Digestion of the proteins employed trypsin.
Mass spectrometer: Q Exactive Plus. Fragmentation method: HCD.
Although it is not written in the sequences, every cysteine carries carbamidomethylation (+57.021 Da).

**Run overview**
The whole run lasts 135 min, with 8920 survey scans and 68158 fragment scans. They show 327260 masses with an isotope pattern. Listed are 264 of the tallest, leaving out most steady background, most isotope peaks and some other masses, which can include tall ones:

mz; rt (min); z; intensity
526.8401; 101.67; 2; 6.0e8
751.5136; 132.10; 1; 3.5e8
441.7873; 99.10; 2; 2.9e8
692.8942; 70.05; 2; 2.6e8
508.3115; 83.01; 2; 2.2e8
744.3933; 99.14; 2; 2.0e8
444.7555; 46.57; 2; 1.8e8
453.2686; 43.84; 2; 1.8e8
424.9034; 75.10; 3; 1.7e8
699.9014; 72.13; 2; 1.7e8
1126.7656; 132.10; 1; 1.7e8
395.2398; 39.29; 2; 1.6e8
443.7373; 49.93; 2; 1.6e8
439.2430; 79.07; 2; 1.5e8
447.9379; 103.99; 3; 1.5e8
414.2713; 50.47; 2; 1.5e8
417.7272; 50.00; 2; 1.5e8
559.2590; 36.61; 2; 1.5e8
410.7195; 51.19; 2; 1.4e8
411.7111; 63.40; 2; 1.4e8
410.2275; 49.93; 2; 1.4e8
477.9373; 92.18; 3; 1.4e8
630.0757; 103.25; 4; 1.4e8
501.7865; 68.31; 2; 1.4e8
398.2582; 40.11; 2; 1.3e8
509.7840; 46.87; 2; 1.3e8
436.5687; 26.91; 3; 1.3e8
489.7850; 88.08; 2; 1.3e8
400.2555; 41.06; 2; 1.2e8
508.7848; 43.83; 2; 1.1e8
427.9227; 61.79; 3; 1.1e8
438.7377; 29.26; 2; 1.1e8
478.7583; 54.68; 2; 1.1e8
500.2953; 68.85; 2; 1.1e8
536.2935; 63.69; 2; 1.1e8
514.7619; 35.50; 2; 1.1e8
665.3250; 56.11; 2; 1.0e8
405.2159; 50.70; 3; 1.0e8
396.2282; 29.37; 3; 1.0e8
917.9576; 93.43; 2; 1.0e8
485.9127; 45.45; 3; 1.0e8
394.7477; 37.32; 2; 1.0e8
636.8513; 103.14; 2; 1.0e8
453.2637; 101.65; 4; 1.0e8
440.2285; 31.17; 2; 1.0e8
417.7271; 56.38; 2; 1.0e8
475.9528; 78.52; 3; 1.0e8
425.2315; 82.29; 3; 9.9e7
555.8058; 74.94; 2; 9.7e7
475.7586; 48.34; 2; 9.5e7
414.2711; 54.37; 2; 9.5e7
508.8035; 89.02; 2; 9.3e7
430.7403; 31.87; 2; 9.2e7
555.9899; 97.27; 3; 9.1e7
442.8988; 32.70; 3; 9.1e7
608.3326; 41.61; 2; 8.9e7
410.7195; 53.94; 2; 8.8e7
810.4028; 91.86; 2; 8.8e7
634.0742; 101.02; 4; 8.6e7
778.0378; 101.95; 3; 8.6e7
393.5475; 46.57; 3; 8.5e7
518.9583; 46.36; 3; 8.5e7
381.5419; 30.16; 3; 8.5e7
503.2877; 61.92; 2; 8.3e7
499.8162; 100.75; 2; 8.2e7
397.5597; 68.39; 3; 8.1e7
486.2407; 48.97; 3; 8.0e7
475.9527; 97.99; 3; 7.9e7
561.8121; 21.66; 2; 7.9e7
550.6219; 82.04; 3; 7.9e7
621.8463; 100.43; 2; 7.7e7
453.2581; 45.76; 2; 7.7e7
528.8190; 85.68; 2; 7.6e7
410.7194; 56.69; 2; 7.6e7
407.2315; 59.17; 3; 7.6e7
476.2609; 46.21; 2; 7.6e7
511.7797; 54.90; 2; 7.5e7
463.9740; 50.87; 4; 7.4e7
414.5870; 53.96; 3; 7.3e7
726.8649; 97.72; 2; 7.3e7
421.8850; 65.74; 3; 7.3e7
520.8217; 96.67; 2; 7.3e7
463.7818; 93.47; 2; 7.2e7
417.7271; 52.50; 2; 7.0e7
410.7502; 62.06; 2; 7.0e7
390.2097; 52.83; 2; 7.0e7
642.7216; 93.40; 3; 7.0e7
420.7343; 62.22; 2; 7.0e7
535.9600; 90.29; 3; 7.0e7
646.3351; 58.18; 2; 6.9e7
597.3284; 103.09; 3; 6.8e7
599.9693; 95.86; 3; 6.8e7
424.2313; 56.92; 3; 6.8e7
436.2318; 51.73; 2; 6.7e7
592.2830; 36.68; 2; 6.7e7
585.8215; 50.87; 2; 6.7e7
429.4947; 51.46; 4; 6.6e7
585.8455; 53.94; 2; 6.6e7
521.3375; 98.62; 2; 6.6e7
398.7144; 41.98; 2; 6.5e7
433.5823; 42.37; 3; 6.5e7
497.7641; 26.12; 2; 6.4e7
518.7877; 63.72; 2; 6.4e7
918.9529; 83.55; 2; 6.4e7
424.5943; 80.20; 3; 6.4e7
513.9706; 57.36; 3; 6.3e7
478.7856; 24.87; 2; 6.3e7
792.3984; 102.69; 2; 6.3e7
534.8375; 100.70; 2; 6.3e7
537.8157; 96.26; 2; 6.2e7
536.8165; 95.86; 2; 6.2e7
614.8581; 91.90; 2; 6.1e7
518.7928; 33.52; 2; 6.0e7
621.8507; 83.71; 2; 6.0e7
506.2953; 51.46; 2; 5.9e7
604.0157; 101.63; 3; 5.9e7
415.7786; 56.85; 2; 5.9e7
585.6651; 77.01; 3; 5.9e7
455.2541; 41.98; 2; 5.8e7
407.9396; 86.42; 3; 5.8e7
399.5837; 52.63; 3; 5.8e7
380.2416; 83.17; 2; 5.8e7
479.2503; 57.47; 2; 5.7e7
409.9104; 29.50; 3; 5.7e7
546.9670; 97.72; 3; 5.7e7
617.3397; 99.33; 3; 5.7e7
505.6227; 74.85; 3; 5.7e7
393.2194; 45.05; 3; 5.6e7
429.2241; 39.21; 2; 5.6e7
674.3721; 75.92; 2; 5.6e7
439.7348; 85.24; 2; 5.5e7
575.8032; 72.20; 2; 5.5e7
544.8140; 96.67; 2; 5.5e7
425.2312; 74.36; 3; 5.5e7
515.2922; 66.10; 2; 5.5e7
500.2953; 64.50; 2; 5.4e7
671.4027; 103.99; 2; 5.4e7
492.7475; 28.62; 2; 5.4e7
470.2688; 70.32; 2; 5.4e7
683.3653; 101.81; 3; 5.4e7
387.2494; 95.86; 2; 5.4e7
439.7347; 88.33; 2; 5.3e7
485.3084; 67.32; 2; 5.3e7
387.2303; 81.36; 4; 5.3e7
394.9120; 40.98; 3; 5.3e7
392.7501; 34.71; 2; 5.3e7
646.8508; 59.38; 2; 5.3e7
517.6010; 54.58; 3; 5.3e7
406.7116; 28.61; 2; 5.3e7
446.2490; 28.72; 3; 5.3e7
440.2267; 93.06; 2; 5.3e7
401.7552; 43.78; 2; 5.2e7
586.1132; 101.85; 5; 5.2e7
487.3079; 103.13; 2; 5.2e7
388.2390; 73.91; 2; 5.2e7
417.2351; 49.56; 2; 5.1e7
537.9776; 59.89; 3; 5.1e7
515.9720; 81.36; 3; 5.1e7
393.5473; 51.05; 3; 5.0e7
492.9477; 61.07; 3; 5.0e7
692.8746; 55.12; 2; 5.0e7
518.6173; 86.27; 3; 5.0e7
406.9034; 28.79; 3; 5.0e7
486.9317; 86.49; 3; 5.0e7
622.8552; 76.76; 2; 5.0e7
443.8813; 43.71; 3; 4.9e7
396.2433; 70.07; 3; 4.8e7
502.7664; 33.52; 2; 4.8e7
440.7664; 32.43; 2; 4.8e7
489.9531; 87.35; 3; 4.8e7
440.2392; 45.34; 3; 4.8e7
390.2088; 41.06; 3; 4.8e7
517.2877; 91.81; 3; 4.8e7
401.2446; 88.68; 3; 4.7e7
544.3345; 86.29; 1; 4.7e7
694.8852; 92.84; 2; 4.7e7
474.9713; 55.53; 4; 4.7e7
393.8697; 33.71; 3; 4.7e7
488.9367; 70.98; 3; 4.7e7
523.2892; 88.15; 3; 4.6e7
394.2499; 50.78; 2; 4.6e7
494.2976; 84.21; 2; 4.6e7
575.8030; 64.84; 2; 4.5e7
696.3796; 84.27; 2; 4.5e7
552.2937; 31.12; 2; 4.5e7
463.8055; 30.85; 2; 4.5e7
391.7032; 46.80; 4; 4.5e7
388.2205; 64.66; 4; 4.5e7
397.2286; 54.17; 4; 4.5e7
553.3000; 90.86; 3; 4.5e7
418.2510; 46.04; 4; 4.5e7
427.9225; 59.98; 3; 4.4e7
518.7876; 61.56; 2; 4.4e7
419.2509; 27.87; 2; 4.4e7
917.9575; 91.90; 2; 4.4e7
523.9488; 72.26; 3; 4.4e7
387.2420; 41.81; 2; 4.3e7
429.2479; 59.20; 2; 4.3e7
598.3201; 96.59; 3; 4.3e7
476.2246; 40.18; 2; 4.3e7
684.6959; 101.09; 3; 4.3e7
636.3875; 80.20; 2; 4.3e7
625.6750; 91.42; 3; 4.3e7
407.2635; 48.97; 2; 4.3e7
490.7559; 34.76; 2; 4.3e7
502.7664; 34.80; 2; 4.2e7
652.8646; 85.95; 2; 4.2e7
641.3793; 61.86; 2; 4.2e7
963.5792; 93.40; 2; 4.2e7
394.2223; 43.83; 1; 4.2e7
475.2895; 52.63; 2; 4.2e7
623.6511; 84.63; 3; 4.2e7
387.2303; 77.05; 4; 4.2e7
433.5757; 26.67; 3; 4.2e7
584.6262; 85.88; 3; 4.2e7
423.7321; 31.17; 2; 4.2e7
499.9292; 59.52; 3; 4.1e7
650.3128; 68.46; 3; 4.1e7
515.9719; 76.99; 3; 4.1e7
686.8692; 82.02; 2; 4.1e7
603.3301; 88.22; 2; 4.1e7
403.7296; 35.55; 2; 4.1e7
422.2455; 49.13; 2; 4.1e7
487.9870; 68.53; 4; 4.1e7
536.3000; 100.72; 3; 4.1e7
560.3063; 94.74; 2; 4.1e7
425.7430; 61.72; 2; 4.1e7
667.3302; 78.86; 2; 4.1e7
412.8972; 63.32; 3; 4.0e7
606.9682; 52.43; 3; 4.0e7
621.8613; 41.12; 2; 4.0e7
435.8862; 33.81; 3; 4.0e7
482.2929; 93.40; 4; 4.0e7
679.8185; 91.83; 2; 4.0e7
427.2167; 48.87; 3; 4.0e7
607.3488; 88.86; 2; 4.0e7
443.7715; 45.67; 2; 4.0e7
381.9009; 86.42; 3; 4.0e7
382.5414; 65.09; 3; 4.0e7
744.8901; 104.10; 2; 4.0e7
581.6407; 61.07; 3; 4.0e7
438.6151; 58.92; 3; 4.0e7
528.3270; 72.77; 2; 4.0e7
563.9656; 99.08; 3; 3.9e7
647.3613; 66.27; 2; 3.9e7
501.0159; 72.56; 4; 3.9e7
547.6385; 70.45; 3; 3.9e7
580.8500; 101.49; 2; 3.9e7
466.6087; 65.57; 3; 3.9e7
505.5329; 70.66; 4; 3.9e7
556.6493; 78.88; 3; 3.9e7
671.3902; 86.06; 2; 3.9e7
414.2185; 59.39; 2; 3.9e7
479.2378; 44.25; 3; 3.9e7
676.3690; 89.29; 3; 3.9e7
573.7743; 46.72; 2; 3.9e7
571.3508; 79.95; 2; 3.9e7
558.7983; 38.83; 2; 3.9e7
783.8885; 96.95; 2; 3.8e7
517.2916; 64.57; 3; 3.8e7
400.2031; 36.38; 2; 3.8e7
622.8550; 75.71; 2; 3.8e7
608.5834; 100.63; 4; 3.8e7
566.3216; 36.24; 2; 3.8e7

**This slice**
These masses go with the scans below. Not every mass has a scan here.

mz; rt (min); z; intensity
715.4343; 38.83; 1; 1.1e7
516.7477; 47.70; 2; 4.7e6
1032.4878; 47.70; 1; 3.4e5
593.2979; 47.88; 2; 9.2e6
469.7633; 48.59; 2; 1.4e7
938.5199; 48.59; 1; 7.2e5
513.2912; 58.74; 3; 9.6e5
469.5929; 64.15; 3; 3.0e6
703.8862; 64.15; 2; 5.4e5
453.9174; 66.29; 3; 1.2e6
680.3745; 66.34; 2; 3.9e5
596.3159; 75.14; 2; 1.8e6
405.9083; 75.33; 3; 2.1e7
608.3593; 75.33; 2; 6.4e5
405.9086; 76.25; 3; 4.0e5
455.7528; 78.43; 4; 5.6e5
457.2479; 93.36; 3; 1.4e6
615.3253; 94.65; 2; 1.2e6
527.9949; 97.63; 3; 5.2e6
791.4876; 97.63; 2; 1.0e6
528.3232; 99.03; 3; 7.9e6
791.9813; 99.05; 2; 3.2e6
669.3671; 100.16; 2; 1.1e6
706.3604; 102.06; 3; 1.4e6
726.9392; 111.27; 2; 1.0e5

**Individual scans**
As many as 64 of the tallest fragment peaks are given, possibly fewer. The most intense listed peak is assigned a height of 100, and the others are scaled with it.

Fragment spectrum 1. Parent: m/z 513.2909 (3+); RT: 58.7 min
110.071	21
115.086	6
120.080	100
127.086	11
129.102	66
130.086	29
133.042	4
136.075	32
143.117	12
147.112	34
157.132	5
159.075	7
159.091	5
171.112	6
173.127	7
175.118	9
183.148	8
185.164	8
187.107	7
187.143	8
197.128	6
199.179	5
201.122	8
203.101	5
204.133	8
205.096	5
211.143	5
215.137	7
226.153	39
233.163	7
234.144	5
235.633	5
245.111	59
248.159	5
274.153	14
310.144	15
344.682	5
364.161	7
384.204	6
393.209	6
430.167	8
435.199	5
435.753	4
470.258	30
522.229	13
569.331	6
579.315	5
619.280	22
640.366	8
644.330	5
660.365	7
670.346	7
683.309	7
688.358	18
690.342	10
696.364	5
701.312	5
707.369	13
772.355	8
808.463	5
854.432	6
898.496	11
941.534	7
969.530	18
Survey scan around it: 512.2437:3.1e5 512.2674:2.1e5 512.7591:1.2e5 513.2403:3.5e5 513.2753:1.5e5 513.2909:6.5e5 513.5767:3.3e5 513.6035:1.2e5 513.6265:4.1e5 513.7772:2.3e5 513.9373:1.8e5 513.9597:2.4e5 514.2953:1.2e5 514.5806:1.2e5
Ranking: {"TTVRETPLAVPKPE": "very high"}
Assigned peaks: y2 = 245.11 | y3++ = 187.11 | y4 = 470.26 | y4++ = 235.63 | y5 = 569.33 | y6 = 640.37 | b2 = 203.10 | b6 = 688.36 | b6++ = 344.68 | b7++ = 393.21 | b8 = 898.50 | b9 = 969.53 | b6-H2O = 670.35 | b7-H2O++ = 384.20 | a6 = 660.37 | a9 = 941.53

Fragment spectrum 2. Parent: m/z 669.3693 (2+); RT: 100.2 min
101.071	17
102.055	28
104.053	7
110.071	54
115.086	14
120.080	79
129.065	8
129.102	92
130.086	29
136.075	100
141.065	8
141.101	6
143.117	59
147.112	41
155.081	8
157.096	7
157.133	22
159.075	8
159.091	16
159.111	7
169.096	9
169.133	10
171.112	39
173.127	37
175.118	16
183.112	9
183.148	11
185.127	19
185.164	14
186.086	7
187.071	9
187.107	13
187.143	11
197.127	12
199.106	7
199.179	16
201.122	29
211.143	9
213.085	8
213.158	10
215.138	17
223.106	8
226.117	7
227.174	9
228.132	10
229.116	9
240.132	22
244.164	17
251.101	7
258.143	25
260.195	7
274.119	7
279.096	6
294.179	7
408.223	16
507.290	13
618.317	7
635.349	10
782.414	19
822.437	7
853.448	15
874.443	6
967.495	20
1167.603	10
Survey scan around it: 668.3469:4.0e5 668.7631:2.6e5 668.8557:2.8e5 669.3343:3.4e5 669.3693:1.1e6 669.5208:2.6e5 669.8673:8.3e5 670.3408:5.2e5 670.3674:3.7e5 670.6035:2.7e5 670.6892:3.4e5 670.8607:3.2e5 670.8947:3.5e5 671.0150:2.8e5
Ranking: {"AVSLNAFQVNFK": "high"}
Assigned peaks: y1 = 147.11 | y2 = 294.18 | y3 = 408.22 | y4 = 507.29 | y5 = 635.35 | y6 = 782.41 | y7 = 853.45 | y8 = 967.50 | y10 = 1167.60 | b2 = 171.11 | b3 = 258.14 | y1-H2O = 129.10 | y1-NH3 = 130.09 | y5-NH3 = 618.32 | b3-H2O = 240.13 | a2 = 143.12 | immonium Q = 101.07 | immonium F = 120.08

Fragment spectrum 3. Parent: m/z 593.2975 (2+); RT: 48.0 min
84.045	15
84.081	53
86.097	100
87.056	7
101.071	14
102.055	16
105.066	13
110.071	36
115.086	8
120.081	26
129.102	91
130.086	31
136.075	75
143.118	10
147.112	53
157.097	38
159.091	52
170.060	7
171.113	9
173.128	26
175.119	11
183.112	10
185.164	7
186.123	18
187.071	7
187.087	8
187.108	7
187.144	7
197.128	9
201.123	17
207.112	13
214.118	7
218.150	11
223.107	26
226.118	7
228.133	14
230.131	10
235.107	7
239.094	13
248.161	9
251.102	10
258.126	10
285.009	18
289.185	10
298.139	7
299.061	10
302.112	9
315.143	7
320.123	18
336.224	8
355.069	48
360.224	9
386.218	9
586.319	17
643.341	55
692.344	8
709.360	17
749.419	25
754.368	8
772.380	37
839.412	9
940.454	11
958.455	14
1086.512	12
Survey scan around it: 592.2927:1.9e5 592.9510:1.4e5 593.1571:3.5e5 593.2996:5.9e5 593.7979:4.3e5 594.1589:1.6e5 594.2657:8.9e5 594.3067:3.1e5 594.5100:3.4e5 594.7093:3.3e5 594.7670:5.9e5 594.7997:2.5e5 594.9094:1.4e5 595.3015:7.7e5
Ranking: {"VGAWEGPEAAAK": "very high"}
Assigned peaks: y1 = 147.11 | y2 = 218.15 | y3 = 289.19 | y4 = 360.22 | y6 = 586.32 | y7 = 643.34 | y8 = 772.38 | y9 = 958.46 | y11 = 1086.51 | b2 = 157.10 | b3 = 228.13 | y1-NH3 = 130.09 | y2-NH3 = 201.12 | y8-H2O = 754.37 | y9-H2O = 940.45 | a2 = 129.10 | int(AAA) = 214.12 | int(PEA) = 298.14 | int(GAW) = 315.14 | immonium E-H2O = 84.05 | immonium K-NH3 = 84.08 | immonium E = 102.06 | immonium W = 159.09

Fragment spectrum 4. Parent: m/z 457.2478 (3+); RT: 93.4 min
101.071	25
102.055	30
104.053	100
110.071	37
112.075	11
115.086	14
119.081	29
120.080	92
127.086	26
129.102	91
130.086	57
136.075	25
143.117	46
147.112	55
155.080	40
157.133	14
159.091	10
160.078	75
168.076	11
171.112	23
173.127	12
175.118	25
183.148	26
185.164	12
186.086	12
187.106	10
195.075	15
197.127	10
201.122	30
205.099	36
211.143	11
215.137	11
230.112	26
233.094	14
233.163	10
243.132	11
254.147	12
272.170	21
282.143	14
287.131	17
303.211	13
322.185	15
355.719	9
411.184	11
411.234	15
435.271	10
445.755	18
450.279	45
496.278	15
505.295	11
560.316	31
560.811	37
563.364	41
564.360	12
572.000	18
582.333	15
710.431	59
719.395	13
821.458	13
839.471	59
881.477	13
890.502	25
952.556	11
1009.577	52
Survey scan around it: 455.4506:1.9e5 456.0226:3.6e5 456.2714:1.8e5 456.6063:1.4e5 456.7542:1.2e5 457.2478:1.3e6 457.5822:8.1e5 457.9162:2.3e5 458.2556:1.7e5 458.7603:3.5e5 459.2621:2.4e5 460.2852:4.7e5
Ranking: {"MTQGIEFLFRK": "very high"}
Assigned peaks: y1 = 147.11 | y2 = 303.21 | y3 = 450.28 | y4 = 563.36 | y5 = 710.43 | y5++ = 355.72 | y6 = 839.47 | y7 = 952.56 | y8 = 1009.58 | y8++ = 505.30 | b2 = 233.09 | y1-H2O = 129.10 | y1-NH3 = 130.09 | y6-H2O = 821.46 | y6-H2O++ = 411.23 | y9-H2O++ = 560.32 | y9-NH3++ = 560.81 | a2 = 205.10 | int(GI-CO) = 143.12 | int(GI) = 171.11 | int(QG) = 186.09 | int(IE-CO) = 215.14 | int(TQ) = 230.11 | int(IE) = 243.13 | int(TQG) = 287.13 | immonium Q = 101.07 | immonium E = 102.06 | immonium M = 104.05 | immonium F = 120.08

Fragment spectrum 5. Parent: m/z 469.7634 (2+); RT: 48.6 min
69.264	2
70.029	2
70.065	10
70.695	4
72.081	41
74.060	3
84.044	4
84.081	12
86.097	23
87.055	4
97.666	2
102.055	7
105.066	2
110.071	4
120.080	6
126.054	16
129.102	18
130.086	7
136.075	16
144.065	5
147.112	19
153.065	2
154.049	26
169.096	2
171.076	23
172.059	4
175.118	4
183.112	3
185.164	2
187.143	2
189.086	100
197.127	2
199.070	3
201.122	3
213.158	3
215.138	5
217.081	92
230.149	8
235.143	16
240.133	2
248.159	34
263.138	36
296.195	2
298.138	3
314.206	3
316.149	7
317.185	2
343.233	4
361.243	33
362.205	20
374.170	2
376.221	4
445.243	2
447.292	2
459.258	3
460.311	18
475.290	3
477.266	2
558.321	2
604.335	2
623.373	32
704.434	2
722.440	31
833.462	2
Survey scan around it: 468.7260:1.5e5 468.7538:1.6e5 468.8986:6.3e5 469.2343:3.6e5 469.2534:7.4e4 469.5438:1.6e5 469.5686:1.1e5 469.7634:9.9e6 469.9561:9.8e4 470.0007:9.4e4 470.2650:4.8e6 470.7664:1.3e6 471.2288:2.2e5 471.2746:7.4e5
Ranking: {"SEVYVLTK": "very high"}
Assigned peaks: y1 = 147.11 | y2 = 248.16 | y3 = 361.24 | y4 = 460.31 | y5 = 623.37 | y6 = 722.44 | b2 = 217.08 | b3 = 316.15 | y1-H2O = 129.10 | y1-NH3 = 130.09 | y2-H2O = 230.15 | y3-H2O = 343.23 | y6-H2O = 704.43 | b2-H2O = 199.07 | b3-H2O = 298.14 | a2 = 189.09 | int(VL-CO) = 185.16 | int(LT-CO) = 187.14 | int(LT-H2O) = 197.13 | int(VL) = 213.16 | int(LT) = 215.14 | int(VY-CO) = 235.14 | int(VY) = 263.14 | int(VLT-H2O) = 296.20 | int(VLT) = 314.21 | int(VYV) = 362.21 | int(YVL) = 376.22 | int(VYVL) = 475.29 | int(YVLT) = 477.27 | immonium V = 72.08 | immonium T = 74.06 | immonium E-H2O = 84.04 | immonium K-NH3 = 84.08 | immonium L/I = 86.10 | immonium E = 102.06 | immonium Y = 136.08

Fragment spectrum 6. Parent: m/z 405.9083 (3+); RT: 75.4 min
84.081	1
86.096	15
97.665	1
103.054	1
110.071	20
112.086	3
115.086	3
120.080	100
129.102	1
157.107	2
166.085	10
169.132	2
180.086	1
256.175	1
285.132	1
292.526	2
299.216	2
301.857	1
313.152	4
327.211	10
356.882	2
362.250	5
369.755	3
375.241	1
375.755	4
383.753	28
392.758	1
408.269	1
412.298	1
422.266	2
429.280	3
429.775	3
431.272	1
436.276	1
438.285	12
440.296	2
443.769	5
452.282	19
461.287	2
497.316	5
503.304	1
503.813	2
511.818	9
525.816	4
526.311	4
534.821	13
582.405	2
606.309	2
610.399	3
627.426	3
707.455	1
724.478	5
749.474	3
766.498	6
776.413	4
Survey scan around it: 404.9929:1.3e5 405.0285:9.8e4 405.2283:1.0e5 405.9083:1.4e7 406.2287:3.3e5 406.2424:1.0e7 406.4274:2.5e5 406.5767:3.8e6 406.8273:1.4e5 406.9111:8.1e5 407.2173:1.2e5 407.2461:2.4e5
Ranking: {"RVALGIRHFF": "very high"}
Assigned peaks: y1 = 166.09 | y2 = 313.15 | y4 = 606.31 | y6 = 776.41 | b2 = 256.18 | b3 = 327.21 | b4 = 440.30 | b5 = 497.32 | b6 = 610.40 | b7 = 766.50 | b7++ = 383.75 | b8++ = 452.28 | b9++ = 525.82 | b2-NH3++ = 120.08 | b7-NH3 = 749.47 | b7-NH3++ = 375.24 | b8-NH3++ = 443.77 | a3 = 299.22 | a4 = 412.30 | a6 = 582.41 | int(HF) = 285.13 | immonium L/I = 86.10 | immonium H = 110.07 | immonium R-NH3 = 112.09

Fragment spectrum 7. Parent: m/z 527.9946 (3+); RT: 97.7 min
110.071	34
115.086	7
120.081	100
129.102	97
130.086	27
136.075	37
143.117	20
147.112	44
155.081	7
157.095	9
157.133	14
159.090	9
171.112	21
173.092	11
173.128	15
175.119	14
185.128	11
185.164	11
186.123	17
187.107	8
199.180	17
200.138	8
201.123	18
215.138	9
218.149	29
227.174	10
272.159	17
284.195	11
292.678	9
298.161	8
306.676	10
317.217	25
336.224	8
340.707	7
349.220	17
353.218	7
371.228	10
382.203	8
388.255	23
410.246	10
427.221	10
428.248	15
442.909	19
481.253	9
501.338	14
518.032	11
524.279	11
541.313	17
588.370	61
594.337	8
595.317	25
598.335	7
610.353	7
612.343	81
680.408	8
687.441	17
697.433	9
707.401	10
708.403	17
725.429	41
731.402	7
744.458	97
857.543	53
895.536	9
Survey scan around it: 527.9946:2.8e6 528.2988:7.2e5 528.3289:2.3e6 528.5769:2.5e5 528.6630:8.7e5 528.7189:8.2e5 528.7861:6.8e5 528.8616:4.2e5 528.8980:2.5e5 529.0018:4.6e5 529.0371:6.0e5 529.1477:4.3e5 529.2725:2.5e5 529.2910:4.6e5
Ranking: {"GKLGANAILGVSLAVAK": "very high"}
Assigned peaks: y1 = 147.11 | y2 = 218.15 | y3 = 317.22 | y4 = 388.26 | y5 = 501.34 | y6 = 588.37 | y7 = 687.44 | y8 = 744.46 | y9 = 857.54 | b2 = 186.12 | b7 = 612.34 | b7++ = 306.68 | b8 = 725.43 | b10 = 895.54 | y1-H2O = 129.10 | y1-NH3 = 130.09 | y2-H2O = 200.14 | y2-NH3 = 201.12 | y4-NH3 = 371.23 | b6-NH3 = 524.28 | b7-H2O = 594.34 | b7-NH3 = 595.32 | b7-NH3++ = 298.16 | b8-NH3 = 708.40 | a8 = 697.43 | int(LG-CO) = 143.12 | int(GV) = 157.10 | int(AI-CO) = 157.13 | int(LG) = 171.11 | int(AI) = 185.13 | int(VS) = 187.11 | int(IL-CO) = 199.18 | int(IL) = 227.17 | int(SLA) = 272.16 | int(ILG) = 284.20

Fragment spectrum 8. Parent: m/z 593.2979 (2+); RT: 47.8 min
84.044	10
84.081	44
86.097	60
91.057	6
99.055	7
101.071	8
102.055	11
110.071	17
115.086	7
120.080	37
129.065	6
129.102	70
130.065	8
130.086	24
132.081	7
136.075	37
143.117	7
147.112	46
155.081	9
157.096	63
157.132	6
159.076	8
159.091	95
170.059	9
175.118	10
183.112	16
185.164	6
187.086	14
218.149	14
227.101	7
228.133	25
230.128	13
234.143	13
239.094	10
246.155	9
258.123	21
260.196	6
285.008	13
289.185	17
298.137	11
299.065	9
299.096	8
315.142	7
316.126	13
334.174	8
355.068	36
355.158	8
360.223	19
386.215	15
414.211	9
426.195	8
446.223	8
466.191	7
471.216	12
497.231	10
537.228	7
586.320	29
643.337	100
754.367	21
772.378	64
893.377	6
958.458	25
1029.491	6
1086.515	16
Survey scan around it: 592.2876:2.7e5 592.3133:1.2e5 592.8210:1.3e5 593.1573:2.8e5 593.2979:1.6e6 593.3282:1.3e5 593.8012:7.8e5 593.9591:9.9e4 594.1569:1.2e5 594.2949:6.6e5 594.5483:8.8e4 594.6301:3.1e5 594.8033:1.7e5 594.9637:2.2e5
The same precursor as scan 3 and at about the same time. The peaks in common include that scan's y2, y3, y4, y6, y7, y8, y9 and y11.
Ranking: {"VGAWEGPEAAAK": "very high"}
Assigned peaks: y1 = 147.11 | y2 = 218.15 | y3 = 289.19 | y4 = 360.22 | y6 = 586.32 | y7 = 643.34 | y8 = 772.38 | y9 = 958.46 | y10 = 1029.49 | y11 = 1086.52 | b2 = 157.10 | b3 = 228.13 | b4 = 414.21 | y1-NH3 = 130.09 | y8-H2O = 754.37 | y9-NH3++ = 471.22 | a2 = 129.10 | a4 = 386.22 | int(GA-CO) = 101.07 | int(GA) = 129.07 | int(GP) = 155.08 | int(PE) = 227.10 | int(AW-CO) = 230.13 | int(AW) = 258.12 | int(PEA) = 298.14 | int(GAW) = 315.14 | int(WE) = 316.13 | int(GPEA) = 355.16 | immonium E-H2O = 84.04 | immonium K-NH3 = 84.08 | immonium E = 102.06 | immonium W = 159.09

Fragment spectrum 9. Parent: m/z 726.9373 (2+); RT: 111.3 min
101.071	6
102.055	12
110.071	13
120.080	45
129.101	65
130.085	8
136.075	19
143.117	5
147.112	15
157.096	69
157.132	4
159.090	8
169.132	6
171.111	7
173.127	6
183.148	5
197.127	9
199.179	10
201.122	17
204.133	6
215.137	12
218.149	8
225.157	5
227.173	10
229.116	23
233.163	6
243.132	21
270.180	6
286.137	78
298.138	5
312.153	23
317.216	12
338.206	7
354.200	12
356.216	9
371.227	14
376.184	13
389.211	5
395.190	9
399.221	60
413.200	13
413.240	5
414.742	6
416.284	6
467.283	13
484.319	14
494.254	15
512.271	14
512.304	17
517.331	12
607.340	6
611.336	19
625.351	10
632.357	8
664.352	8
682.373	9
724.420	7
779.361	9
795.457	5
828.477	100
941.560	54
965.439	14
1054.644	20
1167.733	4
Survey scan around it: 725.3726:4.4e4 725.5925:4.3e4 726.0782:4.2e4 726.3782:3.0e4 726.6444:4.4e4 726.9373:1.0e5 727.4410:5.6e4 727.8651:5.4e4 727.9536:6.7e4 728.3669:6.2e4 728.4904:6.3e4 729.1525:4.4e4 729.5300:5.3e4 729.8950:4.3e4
Ranking: {"GVELILPVDTVVAK": "very high"}
Assigned peaks: y1 = 147.11 | y2 = 218.15 | y3 = 317.22 | y4 = 416.28 | y5 = 517.33 | y6 = 632.36 | y8 = 828.48 | y8++ = 414.74 | y9 = 941.56 | y10 = 1054.64 | y11 = 1167.73 | b2 = 157.10 | b3 = 286.14 | b4 = 399.22 | b5 = 512.30 | y1-NH3 = 130.09 | y2-NH3 = 201.12 | a2 = 129.10 | a4 = 371.23 | int(VA-CO) = 143.12 | int(PV-CO) = 169.13 | int(VA) = 171.11 | int(PV) = 197.13 | int(LI-CO) = 199.18 | int(EL-CO) = 215.14 | int(LI) = 227.17 | int(VE) = 229.12 | int(EL) = 243.13 | int(VVA) = 270.18 | int(PVD) = 312.15 | int(ELI-H2O) = 338.21 | int(ELI) = 356.22 | int(PVDT) = 413.20 | int(PVDTV) = 512.27 | int(PVDTVV) = 611.34 | immonium E = 102.06

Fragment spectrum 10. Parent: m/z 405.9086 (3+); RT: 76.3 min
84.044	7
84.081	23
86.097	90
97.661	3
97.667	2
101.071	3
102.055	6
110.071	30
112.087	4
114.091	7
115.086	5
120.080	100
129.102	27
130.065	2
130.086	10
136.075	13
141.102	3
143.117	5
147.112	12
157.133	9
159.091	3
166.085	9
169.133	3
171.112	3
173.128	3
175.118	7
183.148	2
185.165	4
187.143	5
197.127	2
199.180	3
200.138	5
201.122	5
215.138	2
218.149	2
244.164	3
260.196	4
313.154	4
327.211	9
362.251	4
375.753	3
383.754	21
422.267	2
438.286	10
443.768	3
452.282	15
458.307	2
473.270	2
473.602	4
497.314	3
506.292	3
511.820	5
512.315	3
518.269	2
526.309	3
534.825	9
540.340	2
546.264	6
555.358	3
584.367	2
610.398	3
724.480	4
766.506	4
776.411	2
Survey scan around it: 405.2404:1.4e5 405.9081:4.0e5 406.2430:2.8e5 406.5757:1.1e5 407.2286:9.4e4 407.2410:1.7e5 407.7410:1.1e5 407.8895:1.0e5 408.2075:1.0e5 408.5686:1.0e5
Same precursor as scan 6. Shared peaks include that scan's b5, b6, b7, b7++, b8++, y1, y2 and y6.
Ranking: {"RVALGIRHFF": "very high"}
Assigned peaks: y1 = 166.09 | y2 = 313.15 | y6 = 776.41 | b3 = 327.21 | b5 = 497.31 | b6 = 610.40 | b7 = 766.51 | b7++ = 383.75 | b8++ = 452.28 | b2-NH3++ = 120.08 | b8-NH3++ = 443.77 | int(VA-CO) = 143.12 | int(VA) = 171.11 | immonium L/I = 86.10 | immonium H = 110.07 | immonium R-NH3 = 112.09

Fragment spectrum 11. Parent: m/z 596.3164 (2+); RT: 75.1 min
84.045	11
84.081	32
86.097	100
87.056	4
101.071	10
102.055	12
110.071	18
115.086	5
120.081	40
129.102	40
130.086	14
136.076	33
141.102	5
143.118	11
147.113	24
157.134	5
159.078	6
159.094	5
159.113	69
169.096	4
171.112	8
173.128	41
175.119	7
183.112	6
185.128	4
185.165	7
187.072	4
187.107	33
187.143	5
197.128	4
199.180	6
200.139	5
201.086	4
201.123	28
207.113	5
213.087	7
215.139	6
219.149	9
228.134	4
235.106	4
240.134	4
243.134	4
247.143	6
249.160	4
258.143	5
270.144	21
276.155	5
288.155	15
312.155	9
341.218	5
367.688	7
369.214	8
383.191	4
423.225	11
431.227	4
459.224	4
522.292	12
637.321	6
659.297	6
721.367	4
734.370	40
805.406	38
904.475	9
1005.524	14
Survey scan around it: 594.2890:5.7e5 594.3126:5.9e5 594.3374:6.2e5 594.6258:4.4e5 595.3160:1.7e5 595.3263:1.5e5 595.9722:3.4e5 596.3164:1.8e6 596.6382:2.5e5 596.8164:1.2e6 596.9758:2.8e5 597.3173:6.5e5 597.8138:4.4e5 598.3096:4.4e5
Ranking: {"SVTVAPDVFEK": "very high"}
Assigned peaks: y1 = 147.11 | y2 = 276.16 | y3 = 423.23 | y4 = 522.29 | y5 = 637.32 | y6 = 734.37 | y6++ = 367.69 | y7 = 805.41 | y8 = 904.48 | y9 = 1005.52 | b2 = 187.11 | b3 = 288.16 | y1-H2O = 129.10 | y1-NH3 = 130.09 | y2-H2O = 258.14 | b2-H2O = 169.10 | b3-H2O = 270.14 | b4-H2O = 369.21 | a2 = 159.11 | int(VA-CO) = 143.12 | int(VA) = 171.11 | int(VT-CO) = 173.13 | int(VT-H2O) = 183.11 | int(VT) = 201.12 | int(PD) = 213.09 | int(VF-CO) = 219.15 | int(VF) = 247.14 | int(PDV) = 312.16 | int(VAPD) = 383.19 | int(PDVF) = 459.22 | immonium E-H2O = 84.05 | immonium K-NH3 = 84.08 | immonium E = 102.06 | immonium F = 120.08

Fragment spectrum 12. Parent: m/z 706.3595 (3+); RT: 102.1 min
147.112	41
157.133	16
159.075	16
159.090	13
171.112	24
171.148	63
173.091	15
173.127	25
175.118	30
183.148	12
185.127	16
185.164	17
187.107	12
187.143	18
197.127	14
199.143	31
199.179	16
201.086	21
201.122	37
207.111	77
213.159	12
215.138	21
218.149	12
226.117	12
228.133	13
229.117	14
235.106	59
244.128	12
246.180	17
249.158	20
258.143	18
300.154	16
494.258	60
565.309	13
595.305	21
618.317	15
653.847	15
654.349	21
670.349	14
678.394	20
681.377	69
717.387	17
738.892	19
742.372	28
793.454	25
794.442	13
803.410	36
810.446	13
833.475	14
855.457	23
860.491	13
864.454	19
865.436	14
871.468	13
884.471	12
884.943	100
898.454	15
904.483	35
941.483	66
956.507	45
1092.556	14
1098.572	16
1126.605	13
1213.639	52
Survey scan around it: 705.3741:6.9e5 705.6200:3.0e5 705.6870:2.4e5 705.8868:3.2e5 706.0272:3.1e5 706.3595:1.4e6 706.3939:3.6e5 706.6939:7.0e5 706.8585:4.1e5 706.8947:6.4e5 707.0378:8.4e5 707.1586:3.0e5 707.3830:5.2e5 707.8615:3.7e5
Ranking: {"AYIYEDLRSTPELSFGVR selected as M+1": "very high"}
Assigned peaks: y1 = 175.12 | y5 = 565.31 | y6 = 678.39 | y8 = 904.48 | y10 = 1092.56 | y12++ = 681.38 | y13++ = 738.89 | y14++ = 803.41 | y15++ = 884.94 | y16++ = 941.48 | b2 = 235.11 | y9-H2O++ = 494.26 | a2 = 207.11

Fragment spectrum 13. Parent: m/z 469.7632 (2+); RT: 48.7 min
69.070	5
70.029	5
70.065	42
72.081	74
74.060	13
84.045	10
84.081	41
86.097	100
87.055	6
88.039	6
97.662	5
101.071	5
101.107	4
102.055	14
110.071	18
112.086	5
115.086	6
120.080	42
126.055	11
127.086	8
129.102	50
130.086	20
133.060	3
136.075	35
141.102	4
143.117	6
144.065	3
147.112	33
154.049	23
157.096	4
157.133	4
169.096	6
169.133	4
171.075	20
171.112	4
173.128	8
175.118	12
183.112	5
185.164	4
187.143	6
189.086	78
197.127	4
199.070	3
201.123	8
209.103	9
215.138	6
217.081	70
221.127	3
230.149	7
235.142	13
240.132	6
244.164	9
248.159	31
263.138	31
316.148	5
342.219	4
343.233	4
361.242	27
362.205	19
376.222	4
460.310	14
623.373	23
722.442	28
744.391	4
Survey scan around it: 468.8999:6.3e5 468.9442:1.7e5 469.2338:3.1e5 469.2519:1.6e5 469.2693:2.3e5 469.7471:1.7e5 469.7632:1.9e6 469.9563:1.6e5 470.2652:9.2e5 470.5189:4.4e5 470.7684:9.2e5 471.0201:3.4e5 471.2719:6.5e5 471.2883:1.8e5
Same precursor as scan 5 and at about the same time. Shared peaks include scan 5's b2, b3, y1, y2, y3, y4, y5 and y6.
Ranking: {"SEVYVLTK": "very high"}
Assigned peaks: y1 = 147.11 | y2 = 248.16 | y3 = 361.24 | y4 = 460.31 | y5 = 623.37 | y6 = 722.44 | b2 = 217.08 | b3 = 316.15 | y1-H2O = 129.10 | y1-NH3 = 130.09 | y2-H2O = 230.15 | y3-H2O = 343.23 | b2-H2O = 199.07 | a2 = 189.09 | int(LT-CO) = 187.14 | int(LT-H2O) = 197.13 | int(LT) = 215.14 | int(VY-CO) = 235.14 | int(VY) = 263.14 | int(VYV) = 362.21 | int(YVL) = 376.22 | immonium V = 72.08 | immonium T = 74.06 | immonium E-H2O = 84.05 | immonium K-NH3 = 84.08 | immonium L/I = 86.10 | immonium K = 101.11 | immonium E = 102.06 | immonium Y = 136.08

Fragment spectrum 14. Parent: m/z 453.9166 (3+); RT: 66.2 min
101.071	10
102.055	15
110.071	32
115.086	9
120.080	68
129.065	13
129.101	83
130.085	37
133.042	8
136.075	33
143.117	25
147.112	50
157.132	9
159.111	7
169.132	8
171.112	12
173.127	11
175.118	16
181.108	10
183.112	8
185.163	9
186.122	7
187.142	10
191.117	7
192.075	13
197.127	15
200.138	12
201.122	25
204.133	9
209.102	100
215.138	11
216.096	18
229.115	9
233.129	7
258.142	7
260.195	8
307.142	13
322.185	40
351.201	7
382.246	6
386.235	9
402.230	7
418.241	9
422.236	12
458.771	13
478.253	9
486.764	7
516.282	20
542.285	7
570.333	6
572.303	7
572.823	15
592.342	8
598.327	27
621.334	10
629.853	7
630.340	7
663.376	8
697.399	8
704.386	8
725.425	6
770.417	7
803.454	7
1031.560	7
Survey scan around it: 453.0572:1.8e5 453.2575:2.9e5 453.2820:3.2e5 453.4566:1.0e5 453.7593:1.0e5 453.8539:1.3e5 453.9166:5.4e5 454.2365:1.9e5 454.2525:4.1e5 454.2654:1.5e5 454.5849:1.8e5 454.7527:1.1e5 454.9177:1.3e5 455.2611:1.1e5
Ranking: {"TNIDIVRQICK": "very high"}
Assigned peaks: y1 = 147.11 | y2 = 307.14 | y5 = 704.39 | y6 = 803.45 | y6++ = 402.23 | y7++ = 458.77 | y8 = 1031.56 | y8++ = 516.28 | y9++ = 572.82 | y10++ = 629.85 | b2 = 216.10 | y1-H2O = 129.10 | y1-NH3 = 130.09 | y10-NH3++ = 621.33 | immonium Q = 101.07 | immonium C(cam) = 133.04

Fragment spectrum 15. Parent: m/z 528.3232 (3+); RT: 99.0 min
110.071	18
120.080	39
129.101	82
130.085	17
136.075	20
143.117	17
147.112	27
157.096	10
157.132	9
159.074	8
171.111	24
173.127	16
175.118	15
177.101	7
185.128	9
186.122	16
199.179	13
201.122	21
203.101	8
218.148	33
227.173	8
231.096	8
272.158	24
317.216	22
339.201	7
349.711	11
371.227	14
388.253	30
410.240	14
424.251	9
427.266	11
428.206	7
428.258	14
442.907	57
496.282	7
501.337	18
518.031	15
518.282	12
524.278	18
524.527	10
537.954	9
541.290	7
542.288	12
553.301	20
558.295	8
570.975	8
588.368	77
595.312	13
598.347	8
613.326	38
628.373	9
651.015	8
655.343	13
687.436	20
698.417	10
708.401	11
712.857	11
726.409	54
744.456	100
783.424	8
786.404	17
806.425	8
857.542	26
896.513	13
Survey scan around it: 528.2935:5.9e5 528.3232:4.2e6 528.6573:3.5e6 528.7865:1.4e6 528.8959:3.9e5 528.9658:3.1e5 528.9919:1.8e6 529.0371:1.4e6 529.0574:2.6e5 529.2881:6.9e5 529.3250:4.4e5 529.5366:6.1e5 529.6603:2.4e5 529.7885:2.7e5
Against scan 7, this peptide measures about 0.99 Da heavier. Recurring here: scan 7's y2, y3, y4, y5, y6, y7, y8 and y9. Shifted by that mass: that scan's b7 to 613.33, b8 to 726.41, b10 to 896.51.
Ranking: {"GKLGAN(deam)AILGVSLAVAK": "very high"}
Assigned peaks: y1 = 147.11 | y2 = 218.15 | y3 = 317.22 | y4 = 388.25 | y5 = 501.34 | y6 = 588.37 | y7 = 687.44 | y8 = 744.46 | y9 = 857.54 | b2 = 186.12 | b5 = 427.27 | b6 = 542.29 | b7 = 613.33 | b8 = 726.41 | b10 = 896.51 | b13++ = 598.35 | y1-H2O = 129.10 | y1-NH3 = 130.09 | y2-NH3 = 201.12 | y4-NH3 = 371.23 | b4-NH3 = 339.20 | b5-NH3 = 410.24 | b6-H2O = 524.28 | b7-H2O = 595.31 | b8-H2O = 708.40 | a8 = 698.42 | int(LG-CO) = 143.12 | int(GV) = 157.10 | int(AI-CO) = 157.13 | int(LG) = 171.11 | int(AI) = 185.13 | int(IL-CO) = 199.18 | int(IL) = 227.17 | int(SLA) = 272.16

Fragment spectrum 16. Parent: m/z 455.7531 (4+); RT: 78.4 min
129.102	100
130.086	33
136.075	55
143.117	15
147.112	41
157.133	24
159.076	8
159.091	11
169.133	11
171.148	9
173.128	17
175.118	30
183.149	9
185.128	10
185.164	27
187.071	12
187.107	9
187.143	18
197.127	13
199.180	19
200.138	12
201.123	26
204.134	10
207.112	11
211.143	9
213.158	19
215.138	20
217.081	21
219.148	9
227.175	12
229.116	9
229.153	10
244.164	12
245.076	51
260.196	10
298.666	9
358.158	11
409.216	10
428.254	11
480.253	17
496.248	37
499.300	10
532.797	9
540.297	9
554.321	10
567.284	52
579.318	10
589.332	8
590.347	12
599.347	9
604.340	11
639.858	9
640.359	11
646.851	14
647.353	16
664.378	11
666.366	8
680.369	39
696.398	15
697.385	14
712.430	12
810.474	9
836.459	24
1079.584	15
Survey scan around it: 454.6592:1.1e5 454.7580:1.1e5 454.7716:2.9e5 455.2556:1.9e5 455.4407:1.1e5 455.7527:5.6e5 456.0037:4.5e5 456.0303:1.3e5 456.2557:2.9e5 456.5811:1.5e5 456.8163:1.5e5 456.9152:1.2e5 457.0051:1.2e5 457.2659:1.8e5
Ranking: {"AN(deam)EILAKN(deam)KGVIASFSR": "very high"}
Assigned peaks: y1 = 175.12 | y3 = 409.22 | y4 = 496.25 | y5 = 567.28 | y6 = 680.37 | y8 = 836.46 | y10 = 1079.58 | y10++ = 540.30 | y11++ = 604.34 | y12++ = 639.86 | y13++ = 696.40 | b2 = 187.07 | b14-H2O++ = 697.39 | a2 = 159.08 | int(N(deam)EI) = 358.16 | y12++ M+1 = 640.36

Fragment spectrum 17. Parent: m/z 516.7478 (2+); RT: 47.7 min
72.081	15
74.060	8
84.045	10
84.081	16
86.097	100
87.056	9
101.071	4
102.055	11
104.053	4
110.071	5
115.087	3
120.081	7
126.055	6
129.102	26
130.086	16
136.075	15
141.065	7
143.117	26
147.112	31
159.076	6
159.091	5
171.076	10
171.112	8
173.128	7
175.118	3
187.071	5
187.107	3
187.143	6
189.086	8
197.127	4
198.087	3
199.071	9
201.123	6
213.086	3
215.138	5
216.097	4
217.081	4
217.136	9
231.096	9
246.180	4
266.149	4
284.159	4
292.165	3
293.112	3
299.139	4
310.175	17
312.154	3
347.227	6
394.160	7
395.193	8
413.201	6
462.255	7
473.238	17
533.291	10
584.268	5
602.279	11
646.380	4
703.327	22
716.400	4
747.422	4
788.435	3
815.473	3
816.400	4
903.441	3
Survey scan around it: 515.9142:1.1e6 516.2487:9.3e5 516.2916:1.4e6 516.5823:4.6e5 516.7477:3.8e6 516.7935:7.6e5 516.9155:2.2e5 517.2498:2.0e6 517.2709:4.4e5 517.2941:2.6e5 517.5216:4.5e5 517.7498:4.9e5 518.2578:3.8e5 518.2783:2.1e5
Ranking: {"ESLTEYYK": "very high"}
Assigned peaks: y1 = 147.11 | y2 = 310.18 | y3 = 473.24 | y4 = 602.28 | y5 = 703.33 | y7 = 903.44 | b2 = 217.08 | y1-H2O = 129.10 | y1-NH3 = 130.09 | y2-H2O = 292.17 | y4-H2O = 584.27 | b2-H2O = 199.07 | b3-H2O = 312.15 | b4-H2O = 413.20 | a1 = 102.06 | a2 = 189.09 | int(SL-CO) = 173.13 | int(LT-CO) = 187.14 | int(LT-H2O) = 197.13 | int(SL) = 201.12 | int(TE-H2O) = 213.09 | int(LT) = 215.14 | int(TE) = 231.10 | int(EY) = 293.11 | int(TEY) = 394.16 | immonium T = 74.06 | immonium E-H2O = 84.05 | immonium K-NH3 = 84.08 | immonium L/I = 86.10 | immonium Y = 136.08

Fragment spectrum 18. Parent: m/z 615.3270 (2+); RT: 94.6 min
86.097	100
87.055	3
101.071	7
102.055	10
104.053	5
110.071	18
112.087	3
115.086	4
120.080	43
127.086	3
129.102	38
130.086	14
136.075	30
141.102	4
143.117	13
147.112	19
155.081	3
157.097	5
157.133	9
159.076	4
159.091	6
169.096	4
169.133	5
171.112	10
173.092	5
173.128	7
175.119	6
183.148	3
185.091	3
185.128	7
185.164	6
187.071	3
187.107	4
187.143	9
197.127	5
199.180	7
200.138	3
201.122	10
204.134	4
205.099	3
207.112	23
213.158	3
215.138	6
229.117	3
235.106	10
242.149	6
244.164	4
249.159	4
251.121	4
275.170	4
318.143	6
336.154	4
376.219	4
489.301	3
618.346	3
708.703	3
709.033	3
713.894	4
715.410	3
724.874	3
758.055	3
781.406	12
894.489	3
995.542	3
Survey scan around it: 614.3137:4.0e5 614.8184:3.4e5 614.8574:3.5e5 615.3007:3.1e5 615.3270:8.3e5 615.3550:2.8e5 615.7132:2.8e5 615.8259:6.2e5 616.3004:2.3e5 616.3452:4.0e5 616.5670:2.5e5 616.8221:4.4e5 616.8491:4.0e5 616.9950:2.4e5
Ranking: {"SFTIYELTAGK": "very high"}
Assigned peaks: y1 = 147.11 | y2 = 204.13 | y3 = 275.17 | y4 = 376.22 | y5 = 489.30 | y6 = 618.35 | y7 = 781.41 | y8 = 894.49 | y9 = 995.54 | b2 = 235.11 | b3 = 336.15 | y1-H2O = 129.10 | y1-NH3 = 130.09 | y2-NH3 = 187.11 | b3-H2O = 318.14 | a2 = 207.11 | int(TA-H2O) = 155.08 | int(TA) = 173.09 | int(TI-CO) = 187.14 | int(TI-H2O) = 197.13 | int(TI) = 215.14 | immonium L/I = 86.10 | immonium E = 102.06 | immonium F = 120.08 | immonium Y = 136.08

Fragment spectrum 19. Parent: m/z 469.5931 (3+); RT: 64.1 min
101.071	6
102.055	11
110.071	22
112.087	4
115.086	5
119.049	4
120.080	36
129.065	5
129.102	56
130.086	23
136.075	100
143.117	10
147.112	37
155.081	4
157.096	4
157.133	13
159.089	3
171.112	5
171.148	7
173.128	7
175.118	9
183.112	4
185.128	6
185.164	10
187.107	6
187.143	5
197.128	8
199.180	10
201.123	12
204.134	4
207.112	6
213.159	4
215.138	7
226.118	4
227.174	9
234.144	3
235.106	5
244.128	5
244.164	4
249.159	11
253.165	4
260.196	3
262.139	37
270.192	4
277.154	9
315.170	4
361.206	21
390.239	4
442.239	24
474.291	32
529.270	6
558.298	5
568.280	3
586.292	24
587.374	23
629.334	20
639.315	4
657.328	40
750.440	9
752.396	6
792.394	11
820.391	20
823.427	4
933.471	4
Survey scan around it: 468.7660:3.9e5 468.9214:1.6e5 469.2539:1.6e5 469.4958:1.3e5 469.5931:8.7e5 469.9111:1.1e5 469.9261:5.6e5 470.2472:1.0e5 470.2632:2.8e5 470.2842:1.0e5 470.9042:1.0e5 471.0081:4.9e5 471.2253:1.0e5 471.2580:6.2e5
Ranking: {"LRGN(deam)SGAYLLVDK": "very high"}
Assigned peaks: y1 = 147.11 | y2 = 262.14 | y3 = 361.21 | y4 = 474.29 | y5 = 587.37 | y6 = 750.44 | b2 = 270.19 | b4 = 442.24 | b5 = 529.27 | b6 = 586.29 | b7 = 657.33 | b8 = 820.39 | b9 = 933.47 | y1-H2O = 129.10 | y1-NH3 = 130.09 | y2-H2O = 244.13 | b2-NH3 = 253.17 | b6-H2O = 568.28 | b7-H2O = 639.32 | a6 = 558.30 | a7 = 629.33 | a8 = 792.39 | int(GA-CO) = 101.07 | int(GA) = 129.07 | int(LV-CO) = 185.16 | int(LL-CO) = 199.18 | int(AY-CO) = 207.11 | int(LV) = 213.16 | int(LL) = 227.17 | int(AY) = 235.11 | int(YL-CO) = 249.16 | int(YL) = 277.15 | int(YLL) = 390.24 | immonium R-NH3 = 112.09 | immonium Y = 136.08

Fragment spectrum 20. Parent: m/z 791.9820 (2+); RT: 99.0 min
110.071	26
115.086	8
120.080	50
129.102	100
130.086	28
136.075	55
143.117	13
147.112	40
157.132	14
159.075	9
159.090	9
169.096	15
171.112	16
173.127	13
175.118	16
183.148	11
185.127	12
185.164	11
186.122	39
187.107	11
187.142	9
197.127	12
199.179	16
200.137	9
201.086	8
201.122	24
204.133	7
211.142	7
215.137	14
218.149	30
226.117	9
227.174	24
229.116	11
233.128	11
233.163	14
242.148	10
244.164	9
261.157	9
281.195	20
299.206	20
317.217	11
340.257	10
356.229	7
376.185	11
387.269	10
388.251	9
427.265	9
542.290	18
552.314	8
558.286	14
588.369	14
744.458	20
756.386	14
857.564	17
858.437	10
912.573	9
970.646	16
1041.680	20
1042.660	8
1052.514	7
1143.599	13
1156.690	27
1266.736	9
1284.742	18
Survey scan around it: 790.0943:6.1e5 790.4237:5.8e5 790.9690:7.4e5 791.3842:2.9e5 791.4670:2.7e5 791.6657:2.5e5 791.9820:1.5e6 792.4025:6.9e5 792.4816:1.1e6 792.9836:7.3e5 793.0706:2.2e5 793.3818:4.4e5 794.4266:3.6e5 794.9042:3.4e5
Same neutral mass as scan 15, at another charge and at about the same time. Recurring here: that scan's b5, b6, y1, y2, y3, y4, y6 and y8.
Ranking: {"GKLGAN(deam)AILGVSLAVAK": "very high"}
Assigned peaks: y1 = 147.11 | y2 = 218.15 | y3 = 317.22 | y4 = 388.25 | y6 = 588.37 | y8 = 744.46 | y12 = 1156.69 | y14 = 1284.74 | b2 = 186.12 | b3 = 299.21 | b4 = 356.23 | b5 = 427.27 | b6 = 542.29 | b14 = 1266.74 | y1-H2O = 129.10 | y1-NH3 = 130.09 | y2-H2O = 200.14 | y2-NH3 = 201.12 | b2-NH3 = 169.10 | b3-H2O = 281.20 | int(LGA) = 242.15

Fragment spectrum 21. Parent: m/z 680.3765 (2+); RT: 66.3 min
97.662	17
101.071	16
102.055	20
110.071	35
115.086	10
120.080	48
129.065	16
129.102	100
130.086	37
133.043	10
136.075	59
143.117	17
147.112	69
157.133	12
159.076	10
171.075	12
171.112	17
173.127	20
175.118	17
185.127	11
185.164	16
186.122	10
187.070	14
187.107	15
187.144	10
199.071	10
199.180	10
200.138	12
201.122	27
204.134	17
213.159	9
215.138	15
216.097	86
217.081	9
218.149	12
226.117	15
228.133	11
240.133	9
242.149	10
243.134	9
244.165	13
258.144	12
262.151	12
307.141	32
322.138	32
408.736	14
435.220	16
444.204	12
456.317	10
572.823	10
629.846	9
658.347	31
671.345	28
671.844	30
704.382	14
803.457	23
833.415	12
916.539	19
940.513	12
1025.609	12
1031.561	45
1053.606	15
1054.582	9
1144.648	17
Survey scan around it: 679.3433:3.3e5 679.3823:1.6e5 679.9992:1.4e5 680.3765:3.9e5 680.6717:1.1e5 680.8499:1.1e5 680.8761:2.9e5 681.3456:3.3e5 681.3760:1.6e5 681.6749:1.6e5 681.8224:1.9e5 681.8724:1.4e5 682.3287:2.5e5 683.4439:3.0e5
Same neutral mass as scan 14, at another charge and at about the same time. The peaks in common include that scan's b2, y1, y2, y5, y6, y8, y9++ and y10++.
Ranking: {"TNIDIVRQICK": "very high"}
Assigned peaks: y1 = 147.11 | y2 = 307.14 | y5 = 704.38 | y6 = 803.46 | y7 = 916.54 | y8 = 1031.56 | y9 = 1144.65 | y9++ = 572.82 | y10++ = 629.85 | b2 = 216.10 | b4 = 444.20 | b8 = 940.51 | b9 = 1053.61 | y1-H2O = 129.10 | y1-NH3 = 130.09 | b2-NH3 = 199.07 | a9 = 1025.61 | immonium Q = 101.07 | immonium C(cam) = 133.04

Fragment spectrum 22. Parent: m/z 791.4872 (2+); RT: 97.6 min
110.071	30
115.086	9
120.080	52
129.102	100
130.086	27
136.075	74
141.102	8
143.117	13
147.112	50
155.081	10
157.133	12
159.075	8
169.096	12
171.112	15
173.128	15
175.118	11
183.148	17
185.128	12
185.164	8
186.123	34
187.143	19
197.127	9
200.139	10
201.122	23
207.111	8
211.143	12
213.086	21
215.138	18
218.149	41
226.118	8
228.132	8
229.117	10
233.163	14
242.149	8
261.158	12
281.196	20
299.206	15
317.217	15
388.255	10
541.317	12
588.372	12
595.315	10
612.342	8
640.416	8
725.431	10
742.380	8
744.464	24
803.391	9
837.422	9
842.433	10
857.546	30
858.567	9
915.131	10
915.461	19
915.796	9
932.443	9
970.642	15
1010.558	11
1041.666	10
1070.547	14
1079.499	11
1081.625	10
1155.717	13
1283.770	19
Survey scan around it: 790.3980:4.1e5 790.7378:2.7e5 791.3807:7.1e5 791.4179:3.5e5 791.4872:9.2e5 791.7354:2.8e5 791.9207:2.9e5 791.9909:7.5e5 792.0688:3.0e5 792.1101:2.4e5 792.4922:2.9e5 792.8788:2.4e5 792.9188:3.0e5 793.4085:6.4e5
The same neutral mass as scan 7, in a different charge state and at about the same time. Recurring here: that scan's b8, y1, y2, y3, y4, y6, y8 and y9.
Ranking: {"GKLGANAILGVSLAVAK": "very high"}
Assigned peaks: y1 = 147.11 | y2 = 218.15 | y3 = 317.22 | y4 = 388.26 | y6 = 588.37 | y8 = 744.46 | y9 = 857.55 | y10 = 970.64 | y11 = 1041.67 | y12 = 1155.72 | y14 = 1283.77 | b2 = 186.12 | b3 = 299.21 | b6 = 541.32 | b7 = 612.34 | b8 = 725.43 | b12 = 1081.63 | y1-H2O = 129.10 | y1-NH3 = 130.09 | y2-H2O = 200.14 | y2-NH3 = 201.12 | b2-NH3 = 169.10 | b3-H2O = 281.20 | b7-NH3 = 595.32 | int(LGA) = 242.15

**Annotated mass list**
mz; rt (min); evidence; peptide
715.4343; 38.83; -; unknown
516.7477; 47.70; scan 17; ESLTEYYK
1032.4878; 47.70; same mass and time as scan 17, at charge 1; ESLTEYYK
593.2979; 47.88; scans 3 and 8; VGAWEGPEAAAK
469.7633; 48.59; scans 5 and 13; SEVYVLTK
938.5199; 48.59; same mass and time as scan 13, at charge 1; SEVYVLTK
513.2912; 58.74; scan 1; TTVRETPLAVPKPE
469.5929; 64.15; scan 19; LRGN(deam)SGAYLLVDK
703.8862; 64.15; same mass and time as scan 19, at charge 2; LRGN(deam)SGAYLLVDK
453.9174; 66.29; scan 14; TNIDIVRQICK
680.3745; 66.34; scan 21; TNIDIVRQICK
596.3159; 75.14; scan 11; SVTVAPDVFEK
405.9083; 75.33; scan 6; RVALGIRHFF
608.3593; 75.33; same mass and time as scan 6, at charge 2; RVALGIRHFF
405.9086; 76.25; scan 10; RVALGIRHFF
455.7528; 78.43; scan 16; AN(deam)EILAKN(deam)KGVIASFSR
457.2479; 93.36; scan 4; MTQGIEFLFRK
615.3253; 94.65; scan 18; SFTIYELTAGK
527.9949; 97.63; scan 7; GKLGANAILGVSLAVAK
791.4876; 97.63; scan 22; GKLGANAILGVSLAVAK
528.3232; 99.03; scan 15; GKLGAN(deam)AILGVSLAVAK
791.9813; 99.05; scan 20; GKLGAN(deam)AILGVSLAVAK
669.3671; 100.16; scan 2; AVSLNAFQVNFK
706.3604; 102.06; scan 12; AYIYEDLRSTPELSFGVR selected as M+1
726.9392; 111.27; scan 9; GVELILPVDTVVAK